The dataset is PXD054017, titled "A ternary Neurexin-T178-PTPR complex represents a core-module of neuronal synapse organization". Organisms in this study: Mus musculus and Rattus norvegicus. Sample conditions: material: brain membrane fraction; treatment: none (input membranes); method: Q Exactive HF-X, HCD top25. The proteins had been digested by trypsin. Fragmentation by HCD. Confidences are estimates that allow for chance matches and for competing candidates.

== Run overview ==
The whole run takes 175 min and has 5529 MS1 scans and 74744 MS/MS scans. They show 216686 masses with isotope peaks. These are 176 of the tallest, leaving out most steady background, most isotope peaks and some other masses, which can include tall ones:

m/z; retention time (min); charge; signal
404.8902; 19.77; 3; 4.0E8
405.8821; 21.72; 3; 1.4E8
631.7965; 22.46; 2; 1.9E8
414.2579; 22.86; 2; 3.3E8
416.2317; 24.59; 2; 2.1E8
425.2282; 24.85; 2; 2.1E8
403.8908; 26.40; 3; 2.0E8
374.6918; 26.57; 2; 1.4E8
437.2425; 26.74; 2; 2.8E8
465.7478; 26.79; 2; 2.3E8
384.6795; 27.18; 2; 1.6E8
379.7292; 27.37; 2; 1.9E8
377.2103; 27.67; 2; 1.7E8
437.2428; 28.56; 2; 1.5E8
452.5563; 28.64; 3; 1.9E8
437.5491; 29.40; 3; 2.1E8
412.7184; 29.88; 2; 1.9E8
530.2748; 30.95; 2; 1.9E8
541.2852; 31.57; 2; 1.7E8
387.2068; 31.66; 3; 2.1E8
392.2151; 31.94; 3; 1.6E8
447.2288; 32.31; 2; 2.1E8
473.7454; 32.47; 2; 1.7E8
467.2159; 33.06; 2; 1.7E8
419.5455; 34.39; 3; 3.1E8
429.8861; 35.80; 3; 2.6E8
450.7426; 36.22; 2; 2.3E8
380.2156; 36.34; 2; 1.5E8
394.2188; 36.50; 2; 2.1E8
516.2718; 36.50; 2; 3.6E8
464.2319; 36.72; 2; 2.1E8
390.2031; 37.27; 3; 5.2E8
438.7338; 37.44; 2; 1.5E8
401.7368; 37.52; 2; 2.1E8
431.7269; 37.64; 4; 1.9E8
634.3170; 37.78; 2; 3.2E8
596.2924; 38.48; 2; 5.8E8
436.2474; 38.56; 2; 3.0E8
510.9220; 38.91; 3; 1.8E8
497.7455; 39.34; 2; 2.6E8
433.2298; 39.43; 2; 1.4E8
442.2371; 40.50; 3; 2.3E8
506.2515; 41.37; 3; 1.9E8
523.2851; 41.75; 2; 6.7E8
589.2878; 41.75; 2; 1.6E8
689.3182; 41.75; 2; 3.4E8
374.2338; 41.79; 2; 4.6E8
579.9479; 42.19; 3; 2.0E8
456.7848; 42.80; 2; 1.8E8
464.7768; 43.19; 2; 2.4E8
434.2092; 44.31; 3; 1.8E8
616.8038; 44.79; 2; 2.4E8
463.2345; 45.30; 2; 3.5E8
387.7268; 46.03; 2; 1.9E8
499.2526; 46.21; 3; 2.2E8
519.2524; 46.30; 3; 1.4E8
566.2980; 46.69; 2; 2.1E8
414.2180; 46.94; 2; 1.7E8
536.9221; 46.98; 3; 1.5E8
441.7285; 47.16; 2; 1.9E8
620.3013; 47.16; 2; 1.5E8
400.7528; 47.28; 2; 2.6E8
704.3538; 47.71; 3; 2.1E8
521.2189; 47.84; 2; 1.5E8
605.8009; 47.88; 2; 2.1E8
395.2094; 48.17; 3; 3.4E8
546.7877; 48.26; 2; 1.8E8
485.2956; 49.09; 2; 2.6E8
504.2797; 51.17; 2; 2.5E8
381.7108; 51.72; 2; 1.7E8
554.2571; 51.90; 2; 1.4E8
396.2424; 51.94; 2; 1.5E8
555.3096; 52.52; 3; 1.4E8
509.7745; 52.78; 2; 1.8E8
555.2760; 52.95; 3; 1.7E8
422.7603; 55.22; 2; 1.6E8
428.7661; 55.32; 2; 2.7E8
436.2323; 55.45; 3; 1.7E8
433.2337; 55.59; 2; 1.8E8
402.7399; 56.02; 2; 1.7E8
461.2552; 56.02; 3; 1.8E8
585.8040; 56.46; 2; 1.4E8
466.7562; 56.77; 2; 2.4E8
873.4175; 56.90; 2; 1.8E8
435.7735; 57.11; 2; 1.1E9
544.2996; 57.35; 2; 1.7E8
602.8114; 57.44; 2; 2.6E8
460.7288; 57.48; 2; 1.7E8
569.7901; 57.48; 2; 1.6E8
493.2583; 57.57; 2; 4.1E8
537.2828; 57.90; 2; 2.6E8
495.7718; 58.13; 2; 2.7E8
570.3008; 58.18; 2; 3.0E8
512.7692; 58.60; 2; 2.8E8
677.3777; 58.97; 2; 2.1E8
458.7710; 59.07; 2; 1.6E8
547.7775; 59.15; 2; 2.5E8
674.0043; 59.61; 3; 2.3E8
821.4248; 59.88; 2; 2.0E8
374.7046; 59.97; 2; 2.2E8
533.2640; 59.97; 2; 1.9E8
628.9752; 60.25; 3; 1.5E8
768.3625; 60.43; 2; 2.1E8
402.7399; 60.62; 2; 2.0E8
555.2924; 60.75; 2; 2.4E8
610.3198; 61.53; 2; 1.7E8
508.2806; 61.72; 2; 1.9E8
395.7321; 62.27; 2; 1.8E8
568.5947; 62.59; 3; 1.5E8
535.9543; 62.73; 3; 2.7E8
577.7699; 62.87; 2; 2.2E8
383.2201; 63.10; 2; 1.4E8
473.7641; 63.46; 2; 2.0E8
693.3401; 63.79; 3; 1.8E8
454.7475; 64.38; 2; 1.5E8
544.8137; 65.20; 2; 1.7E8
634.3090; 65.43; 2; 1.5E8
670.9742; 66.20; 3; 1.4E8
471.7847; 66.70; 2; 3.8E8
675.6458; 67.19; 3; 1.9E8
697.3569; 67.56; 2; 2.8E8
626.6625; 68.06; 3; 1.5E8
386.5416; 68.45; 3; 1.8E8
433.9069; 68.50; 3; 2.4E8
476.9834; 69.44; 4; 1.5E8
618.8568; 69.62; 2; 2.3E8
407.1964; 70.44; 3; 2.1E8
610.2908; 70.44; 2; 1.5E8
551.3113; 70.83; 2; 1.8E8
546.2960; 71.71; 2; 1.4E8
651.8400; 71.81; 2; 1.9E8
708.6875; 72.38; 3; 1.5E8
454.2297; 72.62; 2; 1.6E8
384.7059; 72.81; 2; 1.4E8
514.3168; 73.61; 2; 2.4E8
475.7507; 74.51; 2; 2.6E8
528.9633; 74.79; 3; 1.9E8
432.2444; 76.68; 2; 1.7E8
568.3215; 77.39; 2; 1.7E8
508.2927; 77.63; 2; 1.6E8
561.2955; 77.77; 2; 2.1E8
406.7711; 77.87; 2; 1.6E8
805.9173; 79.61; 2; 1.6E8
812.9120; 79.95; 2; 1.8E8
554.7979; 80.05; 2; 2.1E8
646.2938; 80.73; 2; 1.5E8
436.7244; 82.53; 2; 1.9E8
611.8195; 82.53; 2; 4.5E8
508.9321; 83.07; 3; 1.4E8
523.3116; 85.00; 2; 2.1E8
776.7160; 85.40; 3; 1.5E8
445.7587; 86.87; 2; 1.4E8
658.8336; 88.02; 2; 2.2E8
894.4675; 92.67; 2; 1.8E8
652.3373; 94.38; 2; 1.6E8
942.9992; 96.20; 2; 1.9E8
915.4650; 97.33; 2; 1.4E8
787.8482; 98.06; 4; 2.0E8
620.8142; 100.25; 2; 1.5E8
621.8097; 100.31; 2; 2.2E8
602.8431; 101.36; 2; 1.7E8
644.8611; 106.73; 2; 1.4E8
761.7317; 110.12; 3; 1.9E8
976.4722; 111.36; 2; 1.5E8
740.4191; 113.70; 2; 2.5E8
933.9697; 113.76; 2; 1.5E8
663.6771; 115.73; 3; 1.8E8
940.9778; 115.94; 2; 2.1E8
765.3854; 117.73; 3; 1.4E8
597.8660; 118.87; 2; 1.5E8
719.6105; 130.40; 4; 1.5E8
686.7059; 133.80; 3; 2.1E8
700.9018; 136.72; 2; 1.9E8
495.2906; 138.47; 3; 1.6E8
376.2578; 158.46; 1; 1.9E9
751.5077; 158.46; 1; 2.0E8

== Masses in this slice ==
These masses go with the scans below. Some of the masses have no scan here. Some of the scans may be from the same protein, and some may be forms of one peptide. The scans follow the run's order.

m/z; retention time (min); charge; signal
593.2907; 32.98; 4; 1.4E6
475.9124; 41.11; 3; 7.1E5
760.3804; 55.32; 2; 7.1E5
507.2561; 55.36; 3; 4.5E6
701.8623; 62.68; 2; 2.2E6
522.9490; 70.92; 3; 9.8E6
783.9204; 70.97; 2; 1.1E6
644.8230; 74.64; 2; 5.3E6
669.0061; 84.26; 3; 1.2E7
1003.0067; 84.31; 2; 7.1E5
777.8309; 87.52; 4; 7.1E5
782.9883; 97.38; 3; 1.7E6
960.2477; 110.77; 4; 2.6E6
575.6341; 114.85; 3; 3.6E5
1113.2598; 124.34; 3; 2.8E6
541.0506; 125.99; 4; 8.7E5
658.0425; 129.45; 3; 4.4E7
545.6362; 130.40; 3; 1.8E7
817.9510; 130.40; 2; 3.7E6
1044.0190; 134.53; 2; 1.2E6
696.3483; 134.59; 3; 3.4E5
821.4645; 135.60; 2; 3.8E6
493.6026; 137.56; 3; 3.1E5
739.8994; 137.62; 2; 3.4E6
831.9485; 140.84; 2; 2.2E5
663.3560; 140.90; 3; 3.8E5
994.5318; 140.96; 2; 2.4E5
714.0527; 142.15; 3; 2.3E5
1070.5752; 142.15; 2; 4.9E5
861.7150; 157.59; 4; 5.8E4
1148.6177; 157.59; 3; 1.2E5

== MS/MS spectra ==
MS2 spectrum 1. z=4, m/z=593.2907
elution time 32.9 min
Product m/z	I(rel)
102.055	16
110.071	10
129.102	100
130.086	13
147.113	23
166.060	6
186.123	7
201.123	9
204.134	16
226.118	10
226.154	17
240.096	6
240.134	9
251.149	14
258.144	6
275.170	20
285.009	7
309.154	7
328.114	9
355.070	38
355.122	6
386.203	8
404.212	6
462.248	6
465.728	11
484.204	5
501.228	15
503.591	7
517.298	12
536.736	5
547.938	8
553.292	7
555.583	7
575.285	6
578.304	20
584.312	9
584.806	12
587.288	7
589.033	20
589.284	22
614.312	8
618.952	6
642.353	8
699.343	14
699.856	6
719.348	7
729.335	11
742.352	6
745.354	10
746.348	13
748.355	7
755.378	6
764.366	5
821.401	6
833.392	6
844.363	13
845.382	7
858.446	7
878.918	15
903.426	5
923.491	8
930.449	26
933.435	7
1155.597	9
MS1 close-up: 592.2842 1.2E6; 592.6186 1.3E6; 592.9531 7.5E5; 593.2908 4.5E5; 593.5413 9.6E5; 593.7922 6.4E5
Suggested sequence: KEQDIDDENKPKPNSDLEAGK, probability 0.99
Fragment ions: 102.055 = imm E | 129.102 = y1-H2O+ | 130.086 = y1-NH3+ | 147.113 = y1+ | 186.123 = y2-H2O+ | 204.134 = y2+ | 226.154 = int KP | 240.134 = b2-H2O+ | 258.144 = b2+ | 275.170 = y3+ | 386.203 = b3+ | 404.212 = y4+ | 465.728 = y9++ | 484.204 = b4-NH3+ | 501.228 = b4+ | 517.298 = y5+ | 547.938 = y15+++ | 578.304 = y11++ | 589.033 = prec-NH3++++ | 589.284 = prec-NH3++++ isotope | 614.312 = b5+ | 642.353 = y12++ | 719.348 = y7+ | 729.335 = b6+ | 755.378 = y14-NH3++ | 821.401 = y15++ | 833.392 = y8+ | 844.363 = b7+ | 878.918 = y16++ | 930.449 = y9+ | 1155.597 = y11+

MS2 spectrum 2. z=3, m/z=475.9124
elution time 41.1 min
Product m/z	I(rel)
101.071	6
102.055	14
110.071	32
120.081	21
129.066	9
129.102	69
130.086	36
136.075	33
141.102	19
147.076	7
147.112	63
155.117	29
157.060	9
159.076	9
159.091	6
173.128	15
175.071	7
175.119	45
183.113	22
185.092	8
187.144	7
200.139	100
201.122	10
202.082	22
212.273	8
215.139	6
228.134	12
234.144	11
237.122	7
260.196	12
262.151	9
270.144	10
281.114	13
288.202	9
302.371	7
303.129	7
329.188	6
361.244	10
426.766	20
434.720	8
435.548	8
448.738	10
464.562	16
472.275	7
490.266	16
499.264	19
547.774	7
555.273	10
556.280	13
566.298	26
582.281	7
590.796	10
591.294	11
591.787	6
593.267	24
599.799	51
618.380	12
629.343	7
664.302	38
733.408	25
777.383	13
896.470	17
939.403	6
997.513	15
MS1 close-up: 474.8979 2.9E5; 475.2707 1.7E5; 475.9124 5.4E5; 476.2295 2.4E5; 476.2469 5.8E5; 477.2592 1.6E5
Suggested sequence: NISNTYDKETIK, probability 0.99
Fragment ions: 102.055 = imm E | 129.102 = y1-H2O+ | 130.086 = y1-NH3+ | 136.075 = imm Y | 147.112 = y1+ | 173.128 = int IS-CO | 183.113 = int IS-H2O | 187.144 = int TI-CO | 200.139 = a2+ | 201.122 = int IS | 202.082 = int SN | 215.139 = int TI | 228.134 = b2+ | 260.196 = y2+ | 303.129 = int SNT | 361.244 = y3+ | 448.738 = y7++ | 472.275 = y4-H2O+ | 499.264 = y8++ | 547.774 = y9-NH3++ | 556.280 = y9++ | 590.796 = y10-H2O++ | 591.294 = y10-H2O++ isotope | 591.787 = y10-H2O++ 2nd isotope | 599.799 = y10++ | 618.380 = y5+ | 733.408 = y6+ | 896.470 = y7+ | 997.513 = y8+

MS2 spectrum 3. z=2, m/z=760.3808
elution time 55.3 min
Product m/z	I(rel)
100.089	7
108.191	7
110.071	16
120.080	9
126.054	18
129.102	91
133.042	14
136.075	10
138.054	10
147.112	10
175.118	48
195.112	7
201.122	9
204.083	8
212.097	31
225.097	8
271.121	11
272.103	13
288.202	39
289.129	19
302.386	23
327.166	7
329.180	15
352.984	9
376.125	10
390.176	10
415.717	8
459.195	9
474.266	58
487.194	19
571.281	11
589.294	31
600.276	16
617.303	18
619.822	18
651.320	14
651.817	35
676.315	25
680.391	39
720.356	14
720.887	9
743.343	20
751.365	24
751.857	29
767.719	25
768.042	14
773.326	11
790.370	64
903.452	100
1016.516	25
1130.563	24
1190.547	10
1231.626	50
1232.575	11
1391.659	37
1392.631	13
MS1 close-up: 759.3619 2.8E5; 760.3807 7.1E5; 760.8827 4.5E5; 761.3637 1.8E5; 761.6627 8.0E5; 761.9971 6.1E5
Suggested sequence: KC[Carbamidomethyl]TNILNSN[Deamidated]GELR, probability 0.99
Fragment ions: 133.042 = imm C(cam) | 175.118 = y1+ | 271.121 = b2-H2O+ | 272.103 = b2-NH3+ | 288.202 = y2+ | 289.129 = b2+ | 329.180 = int TNI | 376.125 = int C[Carbamidomethyl]TN | 390.176 = b3+ | 474.266 = y4+ | 487.194 = b4-NH3+ | 571.281 = y5-H2O+ | 589.294 = y5+ | 600.276 = b5-NH3+ | 617.303 = b5+ | 676.315 = y6+ | 751.365 = prec-H2O++ | 751.857 = prec-NH3++ | 773.326 = y7-NH3+ | 790.370 = y7+ | 903.452 = y8+ | 1016.516 = y9+ | 1130.563 = y10+ | 1231.626 = y11+ | 1232.575 = b11+ | 1391.659 = y12+

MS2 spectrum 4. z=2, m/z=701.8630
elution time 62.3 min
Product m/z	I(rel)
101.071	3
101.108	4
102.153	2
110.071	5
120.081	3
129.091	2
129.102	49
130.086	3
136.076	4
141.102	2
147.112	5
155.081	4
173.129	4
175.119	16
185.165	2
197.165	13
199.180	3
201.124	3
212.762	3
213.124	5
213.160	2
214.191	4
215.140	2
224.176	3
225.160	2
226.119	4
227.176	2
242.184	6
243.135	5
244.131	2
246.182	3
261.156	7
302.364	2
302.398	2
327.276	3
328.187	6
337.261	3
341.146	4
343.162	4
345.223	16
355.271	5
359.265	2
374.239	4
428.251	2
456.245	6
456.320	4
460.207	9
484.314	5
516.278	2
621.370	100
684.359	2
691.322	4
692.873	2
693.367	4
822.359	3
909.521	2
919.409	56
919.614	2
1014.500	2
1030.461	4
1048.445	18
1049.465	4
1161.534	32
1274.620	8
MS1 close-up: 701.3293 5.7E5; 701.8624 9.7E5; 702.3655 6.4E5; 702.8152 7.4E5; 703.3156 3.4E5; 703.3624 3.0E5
Suggested sequence: KIIEPMAC[Carbamidomethyl]DGLR, probability 0.99
Fragment ions: 101.108 = a1+ | 175.119 = y1+ | 199.180 = int II-CO | 214.191 = a2+ | 215.140 = int IE-CO | 224.176 = b2-H2O+ | 225.160 = b2-NH3+ | 227.176 = int II | 242.184 = b2+ | 243.135 = int IE | 327.276 = a3+ | 337.261 = b3-H2O+ | 345.223 = y3+ | 355.271 = b3+ | 456.320 = a4+ | 460.207 = y8++ | 484.314 = b4+ | 691.322 = y6+ | 822.359 = y7+ | 919.409 = y8+ | 1030.461 = y9-H2O+ | 1048.445 = y9+ | 1049.465 = y9+ isotope | 1161.534 = y10+ | 1274.620 = y11+

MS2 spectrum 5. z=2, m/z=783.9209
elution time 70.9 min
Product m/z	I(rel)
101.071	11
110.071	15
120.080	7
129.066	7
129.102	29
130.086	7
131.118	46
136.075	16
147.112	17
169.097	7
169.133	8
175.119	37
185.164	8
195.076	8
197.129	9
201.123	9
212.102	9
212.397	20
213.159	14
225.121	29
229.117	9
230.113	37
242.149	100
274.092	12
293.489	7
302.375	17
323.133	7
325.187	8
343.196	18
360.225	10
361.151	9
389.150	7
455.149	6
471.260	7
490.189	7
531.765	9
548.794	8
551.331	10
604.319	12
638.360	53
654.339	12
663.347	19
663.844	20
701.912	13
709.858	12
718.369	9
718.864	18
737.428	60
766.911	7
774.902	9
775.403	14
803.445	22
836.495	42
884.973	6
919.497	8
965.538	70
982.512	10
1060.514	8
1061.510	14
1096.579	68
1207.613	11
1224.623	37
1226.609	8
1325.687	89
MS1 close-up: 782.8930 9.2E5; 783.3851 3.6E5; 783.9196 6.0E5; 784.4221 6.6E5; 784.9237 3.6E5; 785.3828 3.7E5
Suggested sequence: IQTQMEVVSTFKR, probability 0.99
Fragment ions: 101.071 = imm Q | 120.080 = imm F | 175.119 = y1+ | 201.123 = int EV-CO | 212.102 = int QT-H2O | 225.121 = b2-NH3+ | 229.117 = int EV | 230.113 = int QT | 242.149 = b2+ | 325.187 = b3-H2O+ | 343.196 = b3+ | 361.151 = int TQM | 389.150 = int QME | 471.260 = b4+ | 490.189 = int TQME | 548.794 = y9++ | 551.331 = y4+ | 638.360 = y5+ | 654.339 = y11-H2O++ | 663.347 = y11++ | 663.844 = y11++ isotope | 718.369 = y12-H2O++ | 718.864 = y12-NH3++ | 737.428 = y6+ | 775.403 = prec-NH3++ | 836.495 = y7+ | 965.538 = y8+ | 1096.579 = y9+ | 1207.613 = y10-NH3+ | 1325.687 = y11+

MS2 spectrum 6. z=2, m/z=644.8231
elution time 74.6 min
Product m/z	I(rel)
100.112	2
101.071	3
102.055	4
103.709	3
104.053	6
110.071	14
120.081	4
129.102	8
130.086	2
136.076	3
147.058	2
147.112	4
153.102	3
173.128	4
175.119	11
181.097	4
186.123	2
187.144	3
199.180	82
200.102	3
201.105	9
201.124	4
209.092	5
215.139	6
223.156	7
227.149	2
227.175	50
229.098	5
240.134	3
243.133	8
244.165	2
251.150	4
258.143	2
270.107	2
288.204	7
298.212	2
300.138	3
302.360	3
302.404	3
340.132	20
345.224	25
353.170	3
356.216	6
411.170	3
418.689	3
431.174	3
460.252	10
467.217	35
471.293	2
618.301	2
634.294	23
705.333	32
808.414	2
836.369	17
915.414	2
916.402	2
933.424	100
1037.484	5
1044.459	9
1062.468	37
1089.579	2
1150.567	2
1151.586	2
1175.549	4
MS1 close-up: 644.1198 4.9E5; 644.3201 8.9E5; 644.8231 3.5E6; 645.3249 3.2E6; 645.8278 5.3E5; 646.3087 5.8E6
Suggested sequence: IIEPMAC[Propionamide]DGLR, probability 0.90
Fragment ions: 102.055 = imm E | 104.053 = imm M | 175.119 = y1+ | 199.180 = a2+ | 201.105 = int PM-CO | 215.139 = int IE-CO | 227.175 = b2+ | 229.098 = int PM | 243.133 = int IE | 288.204 = y2+ | 300.138 = int PMA | 345.224 = y3+ | 353.170 = y6++ | 356.216 = b3+ | 418.689 = y7++ | 460.252 = y4+ | 467.217 = y8++ | 634.294 = y5+ | 705.333 = y6+ | 836.369 = y7+ | 915.414 = y8-H2O+ | 916.402 = y8-NH3+ | 933.424 = y8+ | 1044.459 = y9-H2O+ | 1062.468 = y9+ | 1175.549 = y10+

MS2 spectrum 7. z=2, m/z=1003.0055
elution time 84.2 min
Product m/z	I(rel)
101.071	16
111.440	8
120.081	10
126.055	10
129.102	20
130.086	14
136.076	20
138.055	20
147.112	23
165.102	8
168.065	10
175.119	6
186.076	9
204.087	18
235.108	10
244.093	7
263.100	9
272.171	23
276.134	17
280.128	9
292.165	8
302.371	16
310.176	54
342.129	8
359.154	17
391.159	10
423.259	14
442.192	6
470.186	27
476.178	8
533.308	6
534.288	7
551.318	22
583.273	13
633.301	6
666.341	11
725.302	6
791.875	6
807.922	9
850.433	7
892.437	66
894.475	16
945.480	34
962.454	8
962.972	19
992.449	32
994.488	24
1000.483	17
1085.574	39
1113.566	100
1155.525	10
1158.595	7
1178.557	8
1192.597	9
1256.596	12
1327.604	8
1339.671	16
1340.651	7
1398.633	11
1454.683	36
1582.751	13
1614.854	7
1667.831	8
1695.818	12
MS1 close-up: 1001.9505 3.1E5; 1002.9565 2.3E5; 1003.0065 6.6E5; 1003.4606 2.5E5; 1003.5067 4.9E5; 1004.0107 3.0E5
Suggested sequence: DFQPVREQIPEDQLYK, probability 0.99
Fragment ions: 101.071 = imm Q | 120.081 = imm F | 129.102 = y1-H2O+ | 130.086 = y1-NH3+ | 136.076 = imm Y | 147.112 = y1+ | 235.108 = a2+ | 244.093 = int DQ | 263.100 = b2+ | 276.134 = int FQ | 292.165 = y2-H2O+ | 310.176 = y2+ | 342.129 = int PED | 391.159 = b3+ | 423.259 = y3+ | 470.186 = int PEDQ | 533.308 = y4-H2O+ | 534.288 = y4-NH3+ | 551.318 = y4+ | 583.273 = int PEDQL | 666.341 = y5+ | 791.875 = b13++ | 807.922 = y13++ | 892.437 = y7+ | 945.480 = y15++ | 994.488 = prec-NH3++ | 1000.483 = b8+ | 1085.574 = a9+ | 1113.566 = b9+ | 1192.597 = b10-H2O+ | 1339.671 = b11+ | 1454.683 = b12+ | 1582.751 = b13+ | 1614.854 = y13+ | 1667.831 = a14+ | 1695.818 = b14+

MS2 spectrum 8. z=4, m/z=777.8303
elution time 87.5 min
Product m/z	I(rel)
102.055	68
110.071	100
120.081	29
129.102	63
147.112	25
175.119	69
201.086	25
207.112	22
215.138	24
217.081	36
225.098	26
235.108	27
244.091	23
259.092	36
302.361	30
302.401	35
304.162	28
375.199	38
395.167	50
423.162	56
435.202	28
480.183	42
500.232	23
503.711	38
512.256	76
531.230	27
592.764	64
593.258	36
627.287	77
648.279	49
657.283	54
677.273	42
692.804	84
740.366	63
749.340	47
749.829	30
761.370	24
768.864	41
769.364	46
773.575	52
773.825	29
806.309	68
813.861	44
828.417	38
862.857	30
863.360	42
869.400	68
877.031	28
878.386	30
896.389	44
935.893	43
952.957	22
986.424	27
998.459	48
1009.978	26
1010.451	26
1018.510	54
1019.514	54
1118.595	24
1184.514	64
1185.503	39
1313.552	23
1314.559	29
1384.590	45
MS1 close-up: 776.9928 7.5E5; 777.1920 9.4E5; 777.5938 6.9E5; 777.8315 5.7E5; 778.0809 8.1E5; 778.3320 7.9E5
Suggested sequence: not identified

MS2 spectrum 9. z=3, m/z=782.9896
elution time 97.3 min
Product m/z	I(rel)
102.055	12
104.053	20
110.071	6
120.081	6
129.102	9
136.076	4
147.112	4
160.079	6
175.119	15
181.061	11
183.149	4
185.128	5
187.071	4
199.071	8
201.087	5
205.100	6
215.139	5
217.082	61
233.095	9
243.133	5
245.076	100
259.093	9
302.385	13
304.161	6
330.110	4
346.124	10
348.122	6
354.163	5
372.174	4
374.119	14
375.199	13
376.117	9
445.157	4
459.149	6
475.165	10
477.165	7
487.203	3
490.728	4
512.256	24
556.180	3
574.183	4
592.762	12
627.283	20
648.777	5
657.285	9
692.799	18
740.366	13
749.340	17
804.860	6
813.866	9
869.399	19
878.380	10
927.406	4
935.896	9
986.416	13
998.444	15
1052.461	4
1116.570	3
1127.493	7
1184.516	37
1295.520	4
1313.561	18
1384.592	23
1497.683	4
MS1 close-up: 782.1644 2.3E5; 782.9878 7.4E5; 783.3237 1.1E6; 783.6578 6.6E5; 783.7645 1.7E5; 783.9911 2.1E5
Suggested sequence: DEMTDEELAEGEEEIDHAER, probability 0.99
Fragment ions: 102.055 = imm E | 104.053 = imm M | 110.071 = imm H | 175.119 = y1+ | 185.128 = int LA | 187.071 = int EG | 201.087 = int AE | 205.100 = int MT-CO | 215.139 = int EL-CO | 217.082 = a2+ | 233.095 = int MT | 243.133 = int EL | 245.076 = b2+ | 259.093 = int EE | 304.161 = y2+ | 346.124 = int TDE | 348.122 = a3+ | 354.163 = int EEL-H2O | 372.174 = int EEL | 374.119 = int DEE | 375.199 = y3+ | 376.117 = b3+ | 445.157 = int EGEE | 459.149 = b4-H2O+ | 475.165 = int TDEE | 477.165 = b4+ | 487.203 = int DEEL | 490.728 = y8-H2O++ | 512.256 = y4+ | 574.183 = b5-H2O+ | 592.762 = y10++ | 627.283 = y5+ | 648.777 = y11-NH3++ | 657.285 = y11++ | 692.799 = y12++ | 740.366 = y6+ | 749.340 = y13++ | 804.860 = y14-H2O++ | 813.866 = y14++ | 869.399 = y7+ | 878.380 = y15++ | 935.896 = y16++ | 986.416 = y17++ | 998.444 = y8+ | 1127.493 = y9+ | 1184.516 = y10+ | 1313.561 = y11+ | 1384.592 = y12+ | 1497.683 = y13+

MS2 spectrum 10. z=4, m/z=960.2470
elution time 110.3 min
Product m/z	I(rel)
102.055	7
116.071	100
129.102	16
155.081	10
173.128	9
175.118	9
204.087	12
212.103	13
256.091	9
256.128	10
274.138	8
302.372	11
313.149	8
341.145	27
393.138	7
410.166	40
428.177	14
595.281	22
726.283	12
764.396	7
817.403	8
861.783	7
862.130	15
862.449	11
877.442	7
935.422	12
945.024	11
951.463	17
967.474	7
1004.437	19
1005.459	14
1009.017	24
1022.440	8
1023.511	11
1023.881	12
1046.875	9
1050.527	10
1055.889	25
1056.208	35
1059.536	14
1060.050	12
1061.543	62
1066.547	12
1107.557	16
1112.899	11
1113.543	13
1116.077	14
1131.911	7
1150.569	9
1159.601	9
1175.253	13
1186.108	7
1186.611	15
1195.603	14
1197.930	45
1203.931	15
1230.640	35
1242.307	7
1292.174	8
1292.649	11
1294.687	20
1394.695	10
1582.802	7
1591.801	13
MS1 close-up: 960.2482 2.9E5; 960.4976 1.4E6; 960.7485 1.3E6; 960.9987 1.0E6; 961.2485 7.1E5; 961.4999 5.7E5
Suggested sequence: SSVLSQLHDVTNLSTPTHVTLSAAKPPSAAGNPGGESIP, probability 0.90
Fragment ions: 102.055 = imm E | 116.071 = y1+ | 155.081 = int PG | 212.103 = int NP | 256.128 = b3-H2O+ | 274.138 = b3+ | 341.145 = int PGGE | 428.177 = int PGGES | 951.463 = y11-H2O+ | 967.474 = b9+ | 1009.017 = b19++ | 1023.511 = b31+++ | 1050.527 = b20-H2O++ | 1059.536 = b20++ | 1060.050 = b20++ isotope | 1061.543 = b32+++ | 1066.547 = b10+ | 1107.557 = b21-NH3++ | 1112.899 = b34+++ | 1116.077 = b21++ | 1131.911 = b35+++ | 1150.569 = b11-NH3+ | 1159.601 = b22++ | 1186.108 = b23-H2O++ | 1186.611 = b23-NH3++ | 1203.931 = b37+++ | 1230.640 = b24++ | 1294.687 = b25++ | 1394.695 = b13+ | 1582.802 = b15+ | 1591.801 = b32++

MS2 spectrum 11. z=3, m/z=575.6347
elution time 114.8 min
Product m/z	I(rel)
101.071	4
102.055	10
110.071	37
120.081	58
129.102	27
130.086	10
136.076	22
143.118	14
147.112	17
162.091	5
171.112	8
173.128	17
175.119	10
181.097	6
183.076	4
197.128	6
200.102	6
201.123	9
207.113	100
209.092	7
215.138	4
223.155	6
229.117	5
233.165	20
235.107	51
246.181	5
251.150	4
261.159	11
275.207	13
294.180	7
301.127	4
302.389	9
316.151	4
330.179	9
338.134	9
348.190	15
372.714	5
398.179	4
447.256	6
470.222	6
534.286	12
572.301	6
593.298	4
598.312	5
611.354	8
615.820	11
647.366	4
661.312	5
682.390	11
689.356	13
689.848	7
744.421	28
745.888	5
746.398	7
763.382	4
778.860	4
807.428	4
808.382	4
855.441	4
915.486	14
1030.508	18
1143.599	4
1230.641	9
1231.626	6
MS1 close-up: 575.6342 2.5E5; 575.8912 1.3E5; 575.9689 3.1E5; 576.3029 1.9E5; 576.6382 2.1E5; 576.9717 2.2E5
Suggested sequence: SFLFSLDGNPLSGDKK, probability 0.99
Fragment ions: 120.081 = imm F | 129.102 = y1-H2O+ | 130.086 = y1-NH3+ | 147.112 = y1+ | 173.128 = int SL-CO | 201.123 = int SL | 207.113 = a2+ | 229.117 = int LD | 233.165 = int FL-CO | 235.107 = b2+ | 261.159 = int FL | 275.207 = y2+ | 316.151 = int SLD | 330.179 = b3-H2O+ | 348.190 = b3+ | 372.714 = y7++ | 447.256 = y4+ | 470.222 = int PLSGD | 534.286 = y5+ | 572.301 = y11++ | 598.312 = int PLSGDK | 615.820 = y12++ | 647.366 = y6+ | 689.356 = y13++ | 689.848 = y13++ isotope | 744.421 = y7+ | 745.888 = y14++ | 746.398 = y14++ isotope | 915.486 = y9+ | 1030.508 = y10+ | 1143.599 = y11+ | 1230.641 = y12+ | 1231.626 = y12+ isotope

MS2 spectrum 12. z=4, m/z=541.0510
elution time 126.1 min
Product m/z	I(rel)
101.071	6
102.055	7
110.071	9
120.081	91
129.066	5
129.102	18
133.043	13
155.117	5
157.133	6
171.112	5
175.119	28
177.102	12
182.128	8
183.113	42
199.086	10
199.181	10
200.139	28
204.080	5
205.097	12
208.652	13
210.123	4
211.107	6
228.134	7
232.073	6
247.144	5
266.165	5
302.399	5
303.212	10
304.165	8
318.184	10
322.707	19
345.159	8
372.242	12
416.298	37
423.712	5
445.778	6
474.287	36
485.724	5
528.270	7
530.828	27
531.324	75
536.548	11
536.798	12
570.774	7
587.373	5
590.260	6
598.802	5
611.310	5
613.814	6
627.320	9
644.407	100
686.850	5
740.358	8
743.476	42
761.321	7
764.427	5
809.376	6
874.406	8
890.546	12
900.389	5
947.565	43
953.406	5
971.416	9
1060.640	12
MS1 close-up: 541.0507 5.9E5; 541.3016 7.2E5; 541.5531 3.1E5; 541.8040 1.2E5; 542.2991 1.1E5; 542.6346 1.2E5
Suggested sequence: QVGNKTEC[Carbamidomethyl]ALLGFVLDLKR, probability 0.99
Fragment ions: 101.071 = a1+ | 102.055 = imm E | 120.081 = imm F | 133.043 = imm C(cam) | 171.112 = int LG | 175.119 = y1+ | 177.102 = int GF-CO | 200.139 = a2+ | 204.080 = int C[Carbamidomethyl]A-CO | 205.097 = int GF | 208.652 = y3++ | 210.123 = b2-H2O+ | 211.107 = b2-NH3+ | 228.134 = b2+ | 232.073 = int C[Carbamidomethyl]A | 247.144 = int FV | 266.165 = y4++ | 303.212 = y2+ | 304.165 = int GFV | 318.184 = int LGF | 322.707 = y5++ | 345.159 = int C[Carbamidomethyl]AL | 372.242 = y6++ | 416.298 = y3+ | 445.778 = y7++ | 474.287 = y8++ | 485.724 = b9-H2O++ | 530.828 = y9++ | 531.324 = y4+ | 536.548 = prec-H2O++++ | 536.798 = prec-NH3++++ | 587.373 = y10++ | 598.802 = b11-H2O++ | 611.310 = b6-NH3+ | 627.320 = b12-H2O++ | 644.407 = y5+ | 740.358 = b7-NH3+ | 743.476 = y6+ | 890.546 = y7+ | 900.389 = b8-NH3+ | 947.565 = y8+ | 971.416 = b9-NH3+

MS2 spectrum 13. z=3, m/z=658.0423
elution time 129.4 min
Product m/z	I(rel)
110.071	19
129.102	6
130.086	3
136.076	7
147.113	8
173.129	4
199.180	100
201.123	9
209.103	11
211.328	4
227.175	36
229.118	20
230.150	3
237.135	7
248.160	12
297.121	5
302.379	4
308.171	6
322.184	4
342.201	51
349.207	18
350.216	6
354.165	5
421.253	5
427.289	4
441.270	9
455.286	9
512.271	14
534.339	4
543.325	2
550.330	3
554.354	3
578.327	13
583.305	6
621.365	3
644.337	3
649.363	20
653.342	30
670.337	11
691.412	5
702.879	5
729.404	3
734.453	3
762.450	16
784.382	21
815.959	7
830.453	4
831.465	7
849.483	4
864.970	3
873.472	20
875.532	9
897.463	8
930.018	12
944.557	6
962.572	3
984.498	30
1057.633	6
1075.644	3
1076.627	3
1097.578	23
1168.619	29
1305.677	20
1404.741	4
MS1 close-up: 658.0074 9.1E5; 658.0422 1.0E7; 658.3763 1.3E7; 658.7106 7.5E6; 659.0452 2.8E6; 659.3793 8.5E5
Suggested sequence: ILDLLVHAISINSAYTTK, probability 0.99
Fragment ions: 110.071 = imm H | 129.102 = y1-H2O+ | 130.086 = y1-NH3+ | 136.076 = imm Y | 147.113 = y1+ | 173.129 = int IS-CO | 199.180 = a2+ | 201.123 = int IS | 209.103 = int HA | 227.175 = b2+ | 229.118 = int LD | 230.150 = y2-H2O+ | 237.135 = int VH | 248.160 = y2+ | 308.171 = int VHA | 322.184 = int HAI | 342.201 = b3+ | 349.207 = y3+ | 350.216 = int LVH | 421.253 = int LVHA | 427.289 = a4+ | 441.270 = int DLLV | 455.286 = b4+ | 512.271 = y4+ | 583.305 = y5+ | 644.337 = y12-H2O++ | 653.342 = y12++ | 670.337 = y6+ | 702.879 = y13++ | 784.382 = y7+ | 815.959 = y15++ | 873.472 = y16++ | 875.532 = b8+ | 897.463 = y8+ | 930.018 = y17++ | 984.498 = y9+ | 1057.633 = b10-H2O+ | 1075.644 = b10+ | 1097.578 = y10+ | 1168.619 = y11+ | 1305.677 = y12+ | 1404.741 = y13+

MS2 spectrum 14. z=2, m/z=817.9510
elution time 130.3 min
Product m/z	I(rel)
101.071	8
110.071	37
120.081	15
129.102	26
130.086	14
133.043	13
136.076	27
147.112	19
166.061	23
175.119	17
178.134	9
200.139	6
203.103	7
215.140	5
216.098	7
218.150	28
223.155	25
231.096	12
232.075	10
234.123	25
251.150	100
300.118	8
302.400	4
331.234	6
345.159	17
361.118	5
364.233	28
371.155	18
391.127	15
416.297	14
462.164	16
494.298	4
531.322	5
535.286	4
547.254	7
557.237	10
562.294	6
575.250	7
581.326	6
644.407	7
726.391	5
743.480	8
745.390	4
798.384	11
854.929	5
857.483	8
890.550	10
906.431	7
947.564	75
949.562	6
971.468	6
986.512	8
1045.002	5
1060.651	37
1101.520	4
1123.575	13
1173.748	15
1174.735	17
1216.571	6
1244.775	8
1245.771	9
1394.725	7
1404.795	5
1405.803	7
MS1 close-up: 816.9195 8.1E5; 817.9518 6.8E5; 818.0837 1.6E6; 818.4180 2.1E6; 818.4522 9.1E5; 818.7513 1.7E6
Compared with scan 12, this peptide measures about 526.29 Da lighter. Shared peaks include that scan's y1+, y3+, y4+, y5+, y6+, y7+ and y8+.
Suggested sequence: TEC[Carbamidomethyl]ALLGFVLDLKR, probability 0.99
Fragment ions: 120.081 = imm F | 133.043 = imm C(cam) | 175.119 = y1+ | 203.103 = a2+ | 231.096 = b2+ | 345.159 = int C[Carbamidomethyl]AL | 361.118 = int EC[Carbamidomethyl]A | 391.127 = b3+ | 416.297 = y3+ | 462.164 = b4+ | 531.322 = y4+ | 547.254 = a5+ | 557.237 = b5-H2O+ | 575.250 = b5+ | 644.407 = y5+ | 743.480 = y6+ | 890.550 = y7+ | 947.564 = y8+ | 1060.651 = y9+ | 1173.748 = y10+ | 1174.735 = y10+ isotope | 1244.775 = y11+ | 1245.771 = y11+ isotope | 1404.795 = y12+ | 1405.803 = y12+ isotope

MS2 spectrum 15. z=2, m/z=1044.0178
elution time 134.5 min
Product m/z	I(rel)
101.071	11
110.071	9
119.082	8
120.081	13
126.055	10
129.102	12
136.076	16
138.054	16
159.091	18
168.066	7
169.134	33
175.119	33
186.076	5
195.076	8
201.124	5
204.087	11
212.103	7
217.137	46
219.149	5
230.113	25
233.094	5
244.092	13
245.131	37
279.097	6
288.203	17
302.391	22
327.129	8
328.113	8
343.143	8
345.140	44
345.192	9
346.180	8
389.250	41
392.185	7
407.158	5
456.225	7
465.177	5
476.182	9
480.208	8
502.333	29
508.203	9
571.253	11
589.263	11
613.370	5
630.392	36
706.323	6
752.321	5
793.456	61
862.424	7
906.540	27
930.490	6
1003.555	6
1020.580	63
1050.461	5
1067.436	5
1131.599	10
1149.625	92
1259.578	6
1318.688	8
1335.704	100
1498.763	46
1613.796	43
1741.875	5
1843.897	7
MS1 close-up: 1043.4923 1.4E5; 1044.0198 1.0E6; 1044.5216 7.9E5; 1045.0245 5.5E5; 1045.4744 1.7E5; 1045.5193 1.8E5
Suggested sequence: LMTQDYWENLYQLTLR, probability 0.99
Fragment ions: 101.071 = imm Q | 136.076 = imm Y | 159.091 = imm W | 175.119 = y1+ | 212.103 = int TQ-H2O | 217.137 = a2+ | 230.113 = int TQ | 233.094 = int MT | 244.092 = int QD | 245.131 = b2+ | 279.097 = int DY | 288.203 = y2+ | 327.129 = int TQD-H2O | 345.140 = int TQD | 346.180 = b3+ | 389.250 = y3+ | 407.158 = int QDY | 456.225 = b4-H2O+ | 465.177 = int DYW | 476.182 = int MTQD | 502.333 = y4+ | 508.203 = int TQDY | 571.253 = b5-H2O+ | 589.263 = b5+ | 613.370 = y5-NH3+ | 630.392 = y5+ | 752.321 = b6+ | 793.456 = y6+ | 862.424 = y13-H2O++ | 906.540 = y7+ | 1003.555 = y8-NH3+ | 1020.580 = y8+ | 1149.625 = y9+ | 1318.688 = y10-NH3+ | 1335.704 = y10+ | 1498.763 = y11+ | 1613.796 = y12+

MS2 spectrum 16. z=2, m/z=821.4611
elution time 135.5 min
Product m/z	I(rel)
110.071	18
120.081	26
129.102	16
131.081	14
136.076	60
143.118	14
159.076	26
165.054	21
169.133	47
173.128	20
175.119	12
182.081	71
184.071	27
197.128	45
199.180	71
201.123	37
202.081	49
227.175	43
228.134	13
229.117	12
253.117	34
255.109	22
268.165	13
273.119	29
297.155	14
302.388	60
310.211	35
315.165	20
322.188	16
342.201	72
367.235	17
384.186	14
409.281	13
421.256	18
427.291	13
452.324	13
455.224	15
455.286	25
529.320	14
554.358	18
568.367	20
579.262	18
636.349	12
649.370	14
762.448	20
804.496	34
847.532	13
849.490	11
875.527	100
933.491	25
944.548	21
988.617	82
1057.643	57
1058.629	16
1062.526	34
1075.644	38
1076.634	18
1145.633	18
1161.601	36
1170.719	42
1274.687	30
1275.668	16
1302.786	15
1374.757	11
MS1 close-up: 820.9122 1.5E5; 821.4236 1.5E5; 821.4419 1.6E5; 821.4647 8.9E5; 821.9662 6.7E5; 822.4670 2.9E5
Against scan 13, the neutral mass is about 330.20 Da lighter. Recurring here: that scan's b2+, b3+, b4+, b8+ and b10+.
Suggested sequence: ILDLLVHAISINSAY, probability 0.99
Fragment ions: 110.071 = imm H | 131.081 = int SA-CO | 136.076 = imm Y | 159.076 = int SA | 173.128 = int IS-CO | 182.081 = y1+ | 184.071 = int NS-H2O | 199.180 = a2+ | 201.123 = int IS | 202.081 = int NS | 227.175 = b2+ | 228.134 = int IN | 229.117 = int LD | 253.117 = y2+ | 255.109 = int NSA-H2O | 273.119 = int NSA | 297.155 = int SIN-H2O | 315.165 = int SIN | 322.188 = int HAI | 342.201 = b3+ | 421.256 = int LVHA | 427.291 = a4+ | 455.286 = b4+ | 529.320 = b10-H2O++ | 568.367 = b5+ | 804.496 = b7+ | 847.532 = a8+ | 875.527 = b8+ | 988.617 = b9+ | 1057.643 = b10-H2O+ | 1058.629 = b10-H2O+ isotope | 1075.644 = b10+ | 1076.634 = b10+ isotope | 1170.719 = b11-H2O+ | 1302.786 = b12+

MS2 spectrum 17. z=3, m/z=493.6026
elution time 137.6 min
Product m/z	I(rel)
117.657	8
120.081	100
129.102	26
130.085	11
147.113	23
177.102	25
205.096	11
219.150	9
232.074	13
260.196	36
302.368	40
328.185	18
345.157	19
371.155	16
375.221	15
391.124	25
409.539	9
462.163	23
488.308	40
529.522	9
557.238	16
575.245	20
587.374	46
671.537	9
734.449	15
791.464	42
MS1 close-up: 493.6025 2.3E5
Relative to scan 14, this peptide measures about 156.10 Da lighter. Recurring here: scan 14's b3+, b4+ and b5+. Shifted by that mass: scan 14's y3+ to 260.196 (y2+ here), y4+ to 375.221 (y3+ here), y5+ to 488.308 (y4+ here), y6+ to 587.374 (y5+ here), y7+ to 734.449 (y6+ here).
Suggested sequence: TEC[Carbamidomethyl]ALLGFVLDLK, probability 0.99
Fragment ions: 120.081 = imm F | 129.102 = y1-H2O+ | 130.085 = y1-NH3+ | 147.113 = y1+ | 177.102 = int GF-CO | 205.096 = int GF | 232.074 = int C[Carbamidomethyl]A | 260.196 = y2+ | 328.185 = int VLD | 345.157 = int C[Carbamidomethyl]AL | 375.221 = y3+ | 391.124 = b3+ | 462.163 = b4+ | 488.308 = y4+ | 557.238 = b5-H2O+ | 575.245 = b5+ | 587.374 = y5+ | 734.449 = y6+ | 791.464 = y7+

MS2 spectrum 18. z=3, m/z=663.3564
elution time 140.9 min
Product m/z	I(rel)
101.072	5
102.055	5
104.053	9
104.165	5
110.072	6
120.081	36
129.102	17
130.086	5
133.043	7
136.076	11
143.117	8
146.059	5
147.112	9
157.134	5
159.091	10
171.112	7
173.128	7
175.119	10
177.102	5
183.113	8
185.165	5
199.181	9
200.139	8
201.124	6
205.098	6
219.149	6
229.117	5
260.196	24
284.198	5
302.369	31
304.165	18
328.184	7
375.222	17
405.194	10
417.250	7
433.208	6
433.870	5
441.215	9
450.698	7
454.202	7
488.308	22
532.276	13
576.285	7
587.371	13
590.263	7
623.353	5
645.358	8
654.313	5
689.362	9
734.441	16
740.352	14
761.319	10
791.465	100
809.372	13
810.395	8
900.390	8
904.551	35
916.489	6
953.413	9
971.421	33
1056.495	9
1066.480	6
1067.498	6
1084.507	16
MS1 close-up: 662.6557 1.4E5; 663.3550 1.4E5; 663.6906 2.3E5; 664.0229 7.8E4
Relative to scan 17, this peptide measures about 509.26 Da heavier. Shared peaks include that scan's y1+, y2+, y3+, y4+, y5+, y6+ and y7+. Shifted by that mass: that scan's b3+ to 900.390 (b8+ here), b4+ to 971.421 (b9+ here), b5+ to 1084.507 (b10+ here).
Suggested sequence: [Gln->pyro-Glu]-QVGNKTEC[Carbamidomethyl]ALLGFVLDLK, probability 0.99
Fragment ions: 101.072 = imm Q | 102.055 = imm E | 120.081 = imm F | 129.102 = y1-H2O+ | 130.086 = y1-NH3+ | 133.043 = imm C(cam) | 143.117 = int LG-CO | 147.112 = y1+ | 171.112 = int LG | 177.102 = int GF-CO | 183.113 = a2+ | 201.124 = int LD-CO | 205.098 = int GF | 229.117 = int LD | 260.196 = y2+ | 284.198 = int LLG | 304.165 = int GFV | 328.184 = int VLD | 375.222 = y3+ | 417.250 = int LGFV | 450.698 = b8++ | 488.308 = y4+ | 587.371 = y5+ | 734.441 = y6+ | 740.352 = b7+ | 791.465 = y7+ | 900.390 = b8+ | 904.551 = y8+ | 953.413 = b9-H2O+ | 971.421 = b9+ | 1066.480 = b10-H2O+ | 1067.498 = b10-H2O+ isotope | 1084.507 = b10+

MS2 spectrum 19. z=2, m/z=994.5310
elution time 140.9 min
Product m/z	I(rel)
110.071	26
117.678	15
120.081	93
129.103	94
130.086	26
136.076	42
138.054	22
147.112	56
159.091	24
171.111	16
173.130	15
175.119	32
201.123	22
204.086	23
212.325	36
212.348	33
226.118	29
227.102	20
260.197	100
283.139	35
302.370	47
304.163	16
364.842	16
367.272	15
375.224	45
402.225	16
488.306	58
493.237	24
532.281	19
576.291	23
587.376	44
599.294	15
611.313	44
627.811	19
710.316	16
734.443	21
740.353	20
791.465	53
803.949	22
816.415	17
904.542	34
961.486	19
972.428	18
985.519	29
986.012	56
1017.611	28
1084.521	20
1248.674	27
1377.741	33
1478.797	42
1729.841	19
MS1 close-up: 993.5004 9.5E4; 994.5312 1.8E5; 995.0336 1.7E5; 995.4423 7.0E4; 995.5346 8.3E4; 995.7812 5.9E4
The same neutral mass as scan 18, at another charge and at about the same time. Shared peaks include scan 18's y1+, y2+, y3+, y4+, y5+, y6+, y7+ and y8+.
Suggested sequence: [Gln->pyro-Glu]-QVGNKTEC[Carbamidomethyl]ALLGFVLDLK, probability 0.99
Fragment ions: 120.081 = imm F | 129.103 = y1-H2O+ | 130.086 = y1-NH3+ | 147.112 = y1+ | 171.111 = int LG | 260.197 = y2+ | 304.163 = int GFV | 375.224 = y3+ | 488.306 = y4+ | 493.237 = b5-NH3+ | 587.376 = y5+ | 599.294 = b11++ | 611.313 = b6+ | 627.811 = b12++ | 734.443 = y6+ | 740.353 = b7+ | 791.465 = y7+ | 803.949 = y14++ | 904.542 = y8+ | 985.519 = prec-H2O++ | 986.012 = prec-NH3++ | 1084.521 = b10+ | 1377.741 = y12+ | 1478.797 = y13+

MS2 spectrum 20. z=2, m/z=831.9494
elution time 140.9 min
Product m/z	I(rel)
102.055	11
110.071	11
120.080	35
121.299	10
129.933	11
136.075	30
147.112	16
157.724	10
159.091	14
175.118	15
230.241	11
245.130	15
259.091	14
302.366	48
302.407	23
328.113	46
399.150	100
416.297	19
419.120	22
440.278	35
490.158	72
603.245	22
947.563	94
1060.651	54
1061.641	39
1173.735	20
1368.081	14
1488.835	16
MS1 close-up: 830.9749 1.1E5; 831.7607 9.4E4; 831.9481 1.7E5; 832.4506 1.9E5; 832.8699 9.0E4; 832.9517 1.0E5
Compared with scan 14, this peptide measures about 28.00 Da heavier. Shared peaks include scan 14's y1+, y3+, y8+, y9+ and y10+. Shifted by that mass: scan 14's b2+ to 259.091, b3+ to 419.120, b4+ to 490.158, b5+ to 603.245.
Suggested sequence: [Formyl]-TEC[Carbamidomethyl]ALLGFVLDLKR, probability 0.75 / T[Formyl]EC[Carbamidomethyl]ALLGFVLDLKR, probability 0.10
Fragment ions (best match): 102.055 = a1+ | 120.080 = imm F | 175.118 = y1+ | 259.091 = b2+ | 416.297 = y3+ | 419.120 = b3+ | 490.158 = b4+ | 603.245 = b5+ | 947.563 = y8+ | 1060.651 = y9+ | 1061.641 = y9+ isotope | 1173.735 = y10+

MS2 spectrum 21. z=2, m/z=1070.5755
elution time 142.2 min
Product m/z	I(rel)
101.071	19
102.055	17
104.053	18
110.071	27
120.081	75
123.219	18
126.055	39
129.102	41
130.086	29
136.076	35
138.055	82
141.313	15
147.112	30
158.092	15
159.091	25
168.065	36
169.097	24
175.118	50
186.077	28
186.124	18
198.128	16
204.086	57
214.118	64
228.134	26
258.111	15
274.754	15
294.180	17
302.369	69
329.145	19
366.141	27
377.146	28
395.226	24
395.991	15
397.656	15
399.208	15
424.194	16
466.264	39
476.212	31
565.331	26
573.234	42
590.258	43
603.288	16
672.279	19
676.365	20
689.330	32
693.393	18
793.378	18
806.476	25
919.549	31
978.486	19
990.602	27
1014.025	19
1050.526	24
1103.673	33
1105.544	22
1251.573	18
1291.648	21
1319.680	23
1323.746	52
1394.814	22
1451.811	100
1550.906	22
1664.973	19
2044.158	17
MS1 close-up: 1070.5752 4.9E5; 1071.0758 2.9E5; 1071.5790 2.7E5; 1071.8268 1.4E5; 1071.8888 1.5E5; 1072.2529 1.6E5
Suggested sequence: VNFDNVGAGYLALLQVATFK, probability 0.99
Fragment ions: 101.071 = imm Q | 120.081 = imm F | 129.102 = y1-H2O+ | 130.086 = y1-NH3+ | 136.076 = imm Y | 147.112 = y1+ | 186.124 = a2+ | 214.118 = b2+ | 228.134 = int QV | 294.180 = y2+ | 329.145 = int DNV | 377.146 = int NFD | 395.226 = y3+ | 466.264 = y4+ | 476.212 = b4+ | 565.331 = y5+ | 573.234 = b5-NH3+ | 590.258 = b5+ | 672.279 = b6-NH3+ | 676.365 = y6-NH3+ | 689.330 = b6+ | 693.393 = y6+ | 806.476 = y7+ | 919.549 = y8+ | 990.602 = y9+ | 1103.673 = y10+ | 1323.746 = y12+ | 1394.814 = y13+ | 1451.811 = y14+ | 1550.906 = y15+ | 1664.973 = y16+

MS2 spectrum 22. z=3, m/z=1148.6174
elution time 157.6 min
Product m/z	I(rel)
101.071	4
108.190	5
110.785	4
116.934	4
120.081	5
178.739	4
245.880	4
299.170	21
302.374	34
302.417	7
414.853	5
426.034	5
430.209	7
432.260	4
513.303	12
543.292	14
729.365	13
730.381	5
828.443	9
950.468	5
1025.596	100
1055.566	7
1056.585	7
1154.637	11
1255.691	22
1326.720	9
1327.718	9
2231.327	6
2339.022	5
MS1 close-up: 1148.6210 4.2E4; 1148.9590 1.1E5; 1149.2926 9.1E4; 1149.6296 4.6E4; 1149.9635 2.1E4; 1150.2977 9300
Suggested sequence: AVQMLWVNLIMDTFASLALATEPPTESLLLR, probability 0.90
Fragment ions: 101.071 = imm Q | 120.081 = imm F | 299.170 = b3+ | 430.209 = b4+ | 513.303 = y9++ | 543.292 = b5+ | 729.365 = b6+ | 828.443 = b7+ | 1025.596 = y9+ | 1055.566 = b9+ | 1056.585 = b9+ isotope | 1154.637 = y10+ | 1255.691 = y11+ | 1326.720 = y12+ | 1327.718 = y12+ isotope

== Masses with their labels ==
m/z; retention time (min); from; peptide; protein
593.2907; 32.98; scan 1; KEQDIDDENKPKPNSDLEAGK; Scn3a
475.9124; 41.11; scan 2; NISNTYDKETIK; Scn3a
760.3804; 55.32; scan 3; KC[Carbamidomethyl]TNILNSN[Deamidated]GELR; Atp2b3
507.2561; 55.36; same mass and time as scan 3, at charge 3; KC[Carbamidomethyl]TNILNSN[Deamidated]GELR; Atp2b3
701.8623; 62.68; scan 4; KIIEPMAC[Carbamidomethyl]DGLR; Atp2b3
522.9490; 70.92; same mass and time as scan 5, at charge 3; IQTQMEVVSTFKR; Atp2b3
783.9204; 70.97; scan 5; IQTQMEVVSTFKR; Atp2b3
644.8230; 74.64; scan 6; IIEPMAC[Propionamide]DGLR; Atp2b3
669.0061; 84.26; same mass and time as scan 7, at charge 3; DFQPVREQIPEDQLYK; Atp2b3
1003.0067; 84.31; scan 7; DFQPVREQIPEDQLYK; Atp2b3
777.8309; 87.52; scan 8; no label; -
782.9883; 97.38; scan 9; DEMTDEELAEGEEEIDHAER; Atp2b3
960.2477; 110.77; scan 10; SSVLSQLHDVTNLSTPTHVTLSAAKPPSAAGNPGGESIP; Atp2b3
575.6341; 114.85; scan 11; SFLFSLDGNPLSGDKK; Scn3a
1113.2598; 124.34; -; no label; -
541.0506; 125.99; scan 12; QVGNKTEC[Carbamidomethyl]ALLGFVLDLKR; Atp2b3
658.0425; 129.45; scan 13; ILDLLVHAISINSAYTTK; Atp2b3
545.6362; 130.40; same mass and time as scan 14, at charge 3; TEC[Carbamidomethyl]ALLGFVLDLKR; Atp2b3
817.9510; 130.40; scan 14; TEC[Carbamidomethyl]ALLGFVLDLKR; Atp2b3
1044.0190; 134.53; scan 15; LMTQDYWENLYQLTLR; Scn3a (or a close relative)
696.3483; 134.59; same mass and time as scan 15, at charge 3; LMTQDYWENLYQLTLR; Scn3a (or a close relative)
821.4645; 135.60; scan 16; ILDLLVHAISINSAY; Atp2b3
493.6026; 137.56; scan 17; TEC[Carbamidomethyl]ALLGFVLDLK; Atp2b3
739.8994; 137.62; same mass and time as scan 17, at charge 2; TEC[Carbamidomethyl]ALLGFVLDLK; Atp2b3
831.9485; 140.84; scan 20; [Formyl]-TEC[Carbamidomethyl]ALLGFVLDLKR (site uncertain); Atp2b3
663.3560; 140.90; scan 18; [Gln->pyro-Glu]-QVGNKTEC[Carbamidomethyl]ALLGFVLDLK; Atp2b3
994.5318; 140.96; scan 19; [Gln->pyro-Glu]-QVGNKTEC[Carbamidomethyl]ALLGFVLDLK; Atp2b3
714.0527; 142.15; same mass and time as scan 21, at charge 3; VNFDNVGAGYLALLQVATFK; Scn3a (or a close relative)
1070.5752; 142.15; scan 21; VNFDNVGAGYLALLQVATFK; Scn3a (or a close relative)
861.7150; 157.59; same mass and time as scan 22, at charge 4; AVQMLWVNLIMDTFASLALATEPPTESLLLR; Atp2b3
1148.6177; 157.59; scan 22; AVQMLWVNLIMDTFASLALATEPPTESLLLR; Atp2b3

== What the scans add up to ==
- Scans 1, 2, 11, 15 and 21: 5 peptides of Sodium channel protein type 3 subunit alpha (Scn3a, A2ASI5). These scans cover residues 39-59, 379-394, 536-551, 1350-1369 and 1874-1885 of its 1947 residues. 2 of the peptides could also come from a close relative.
- Scans 3, 4, 5, 6, 7, 9, 10, 12, 13, 14, 16, 17, 18, 19, 20 and 22: 14 peptides of Calcium-transporting ATPase (Atp2b3, A2ALL9). These scans cover residues 508-525, 538-572, 608-620, 633-644, 881-911, 1076-1095, 1111-1123 and 1135-1173 of its 1173 residues.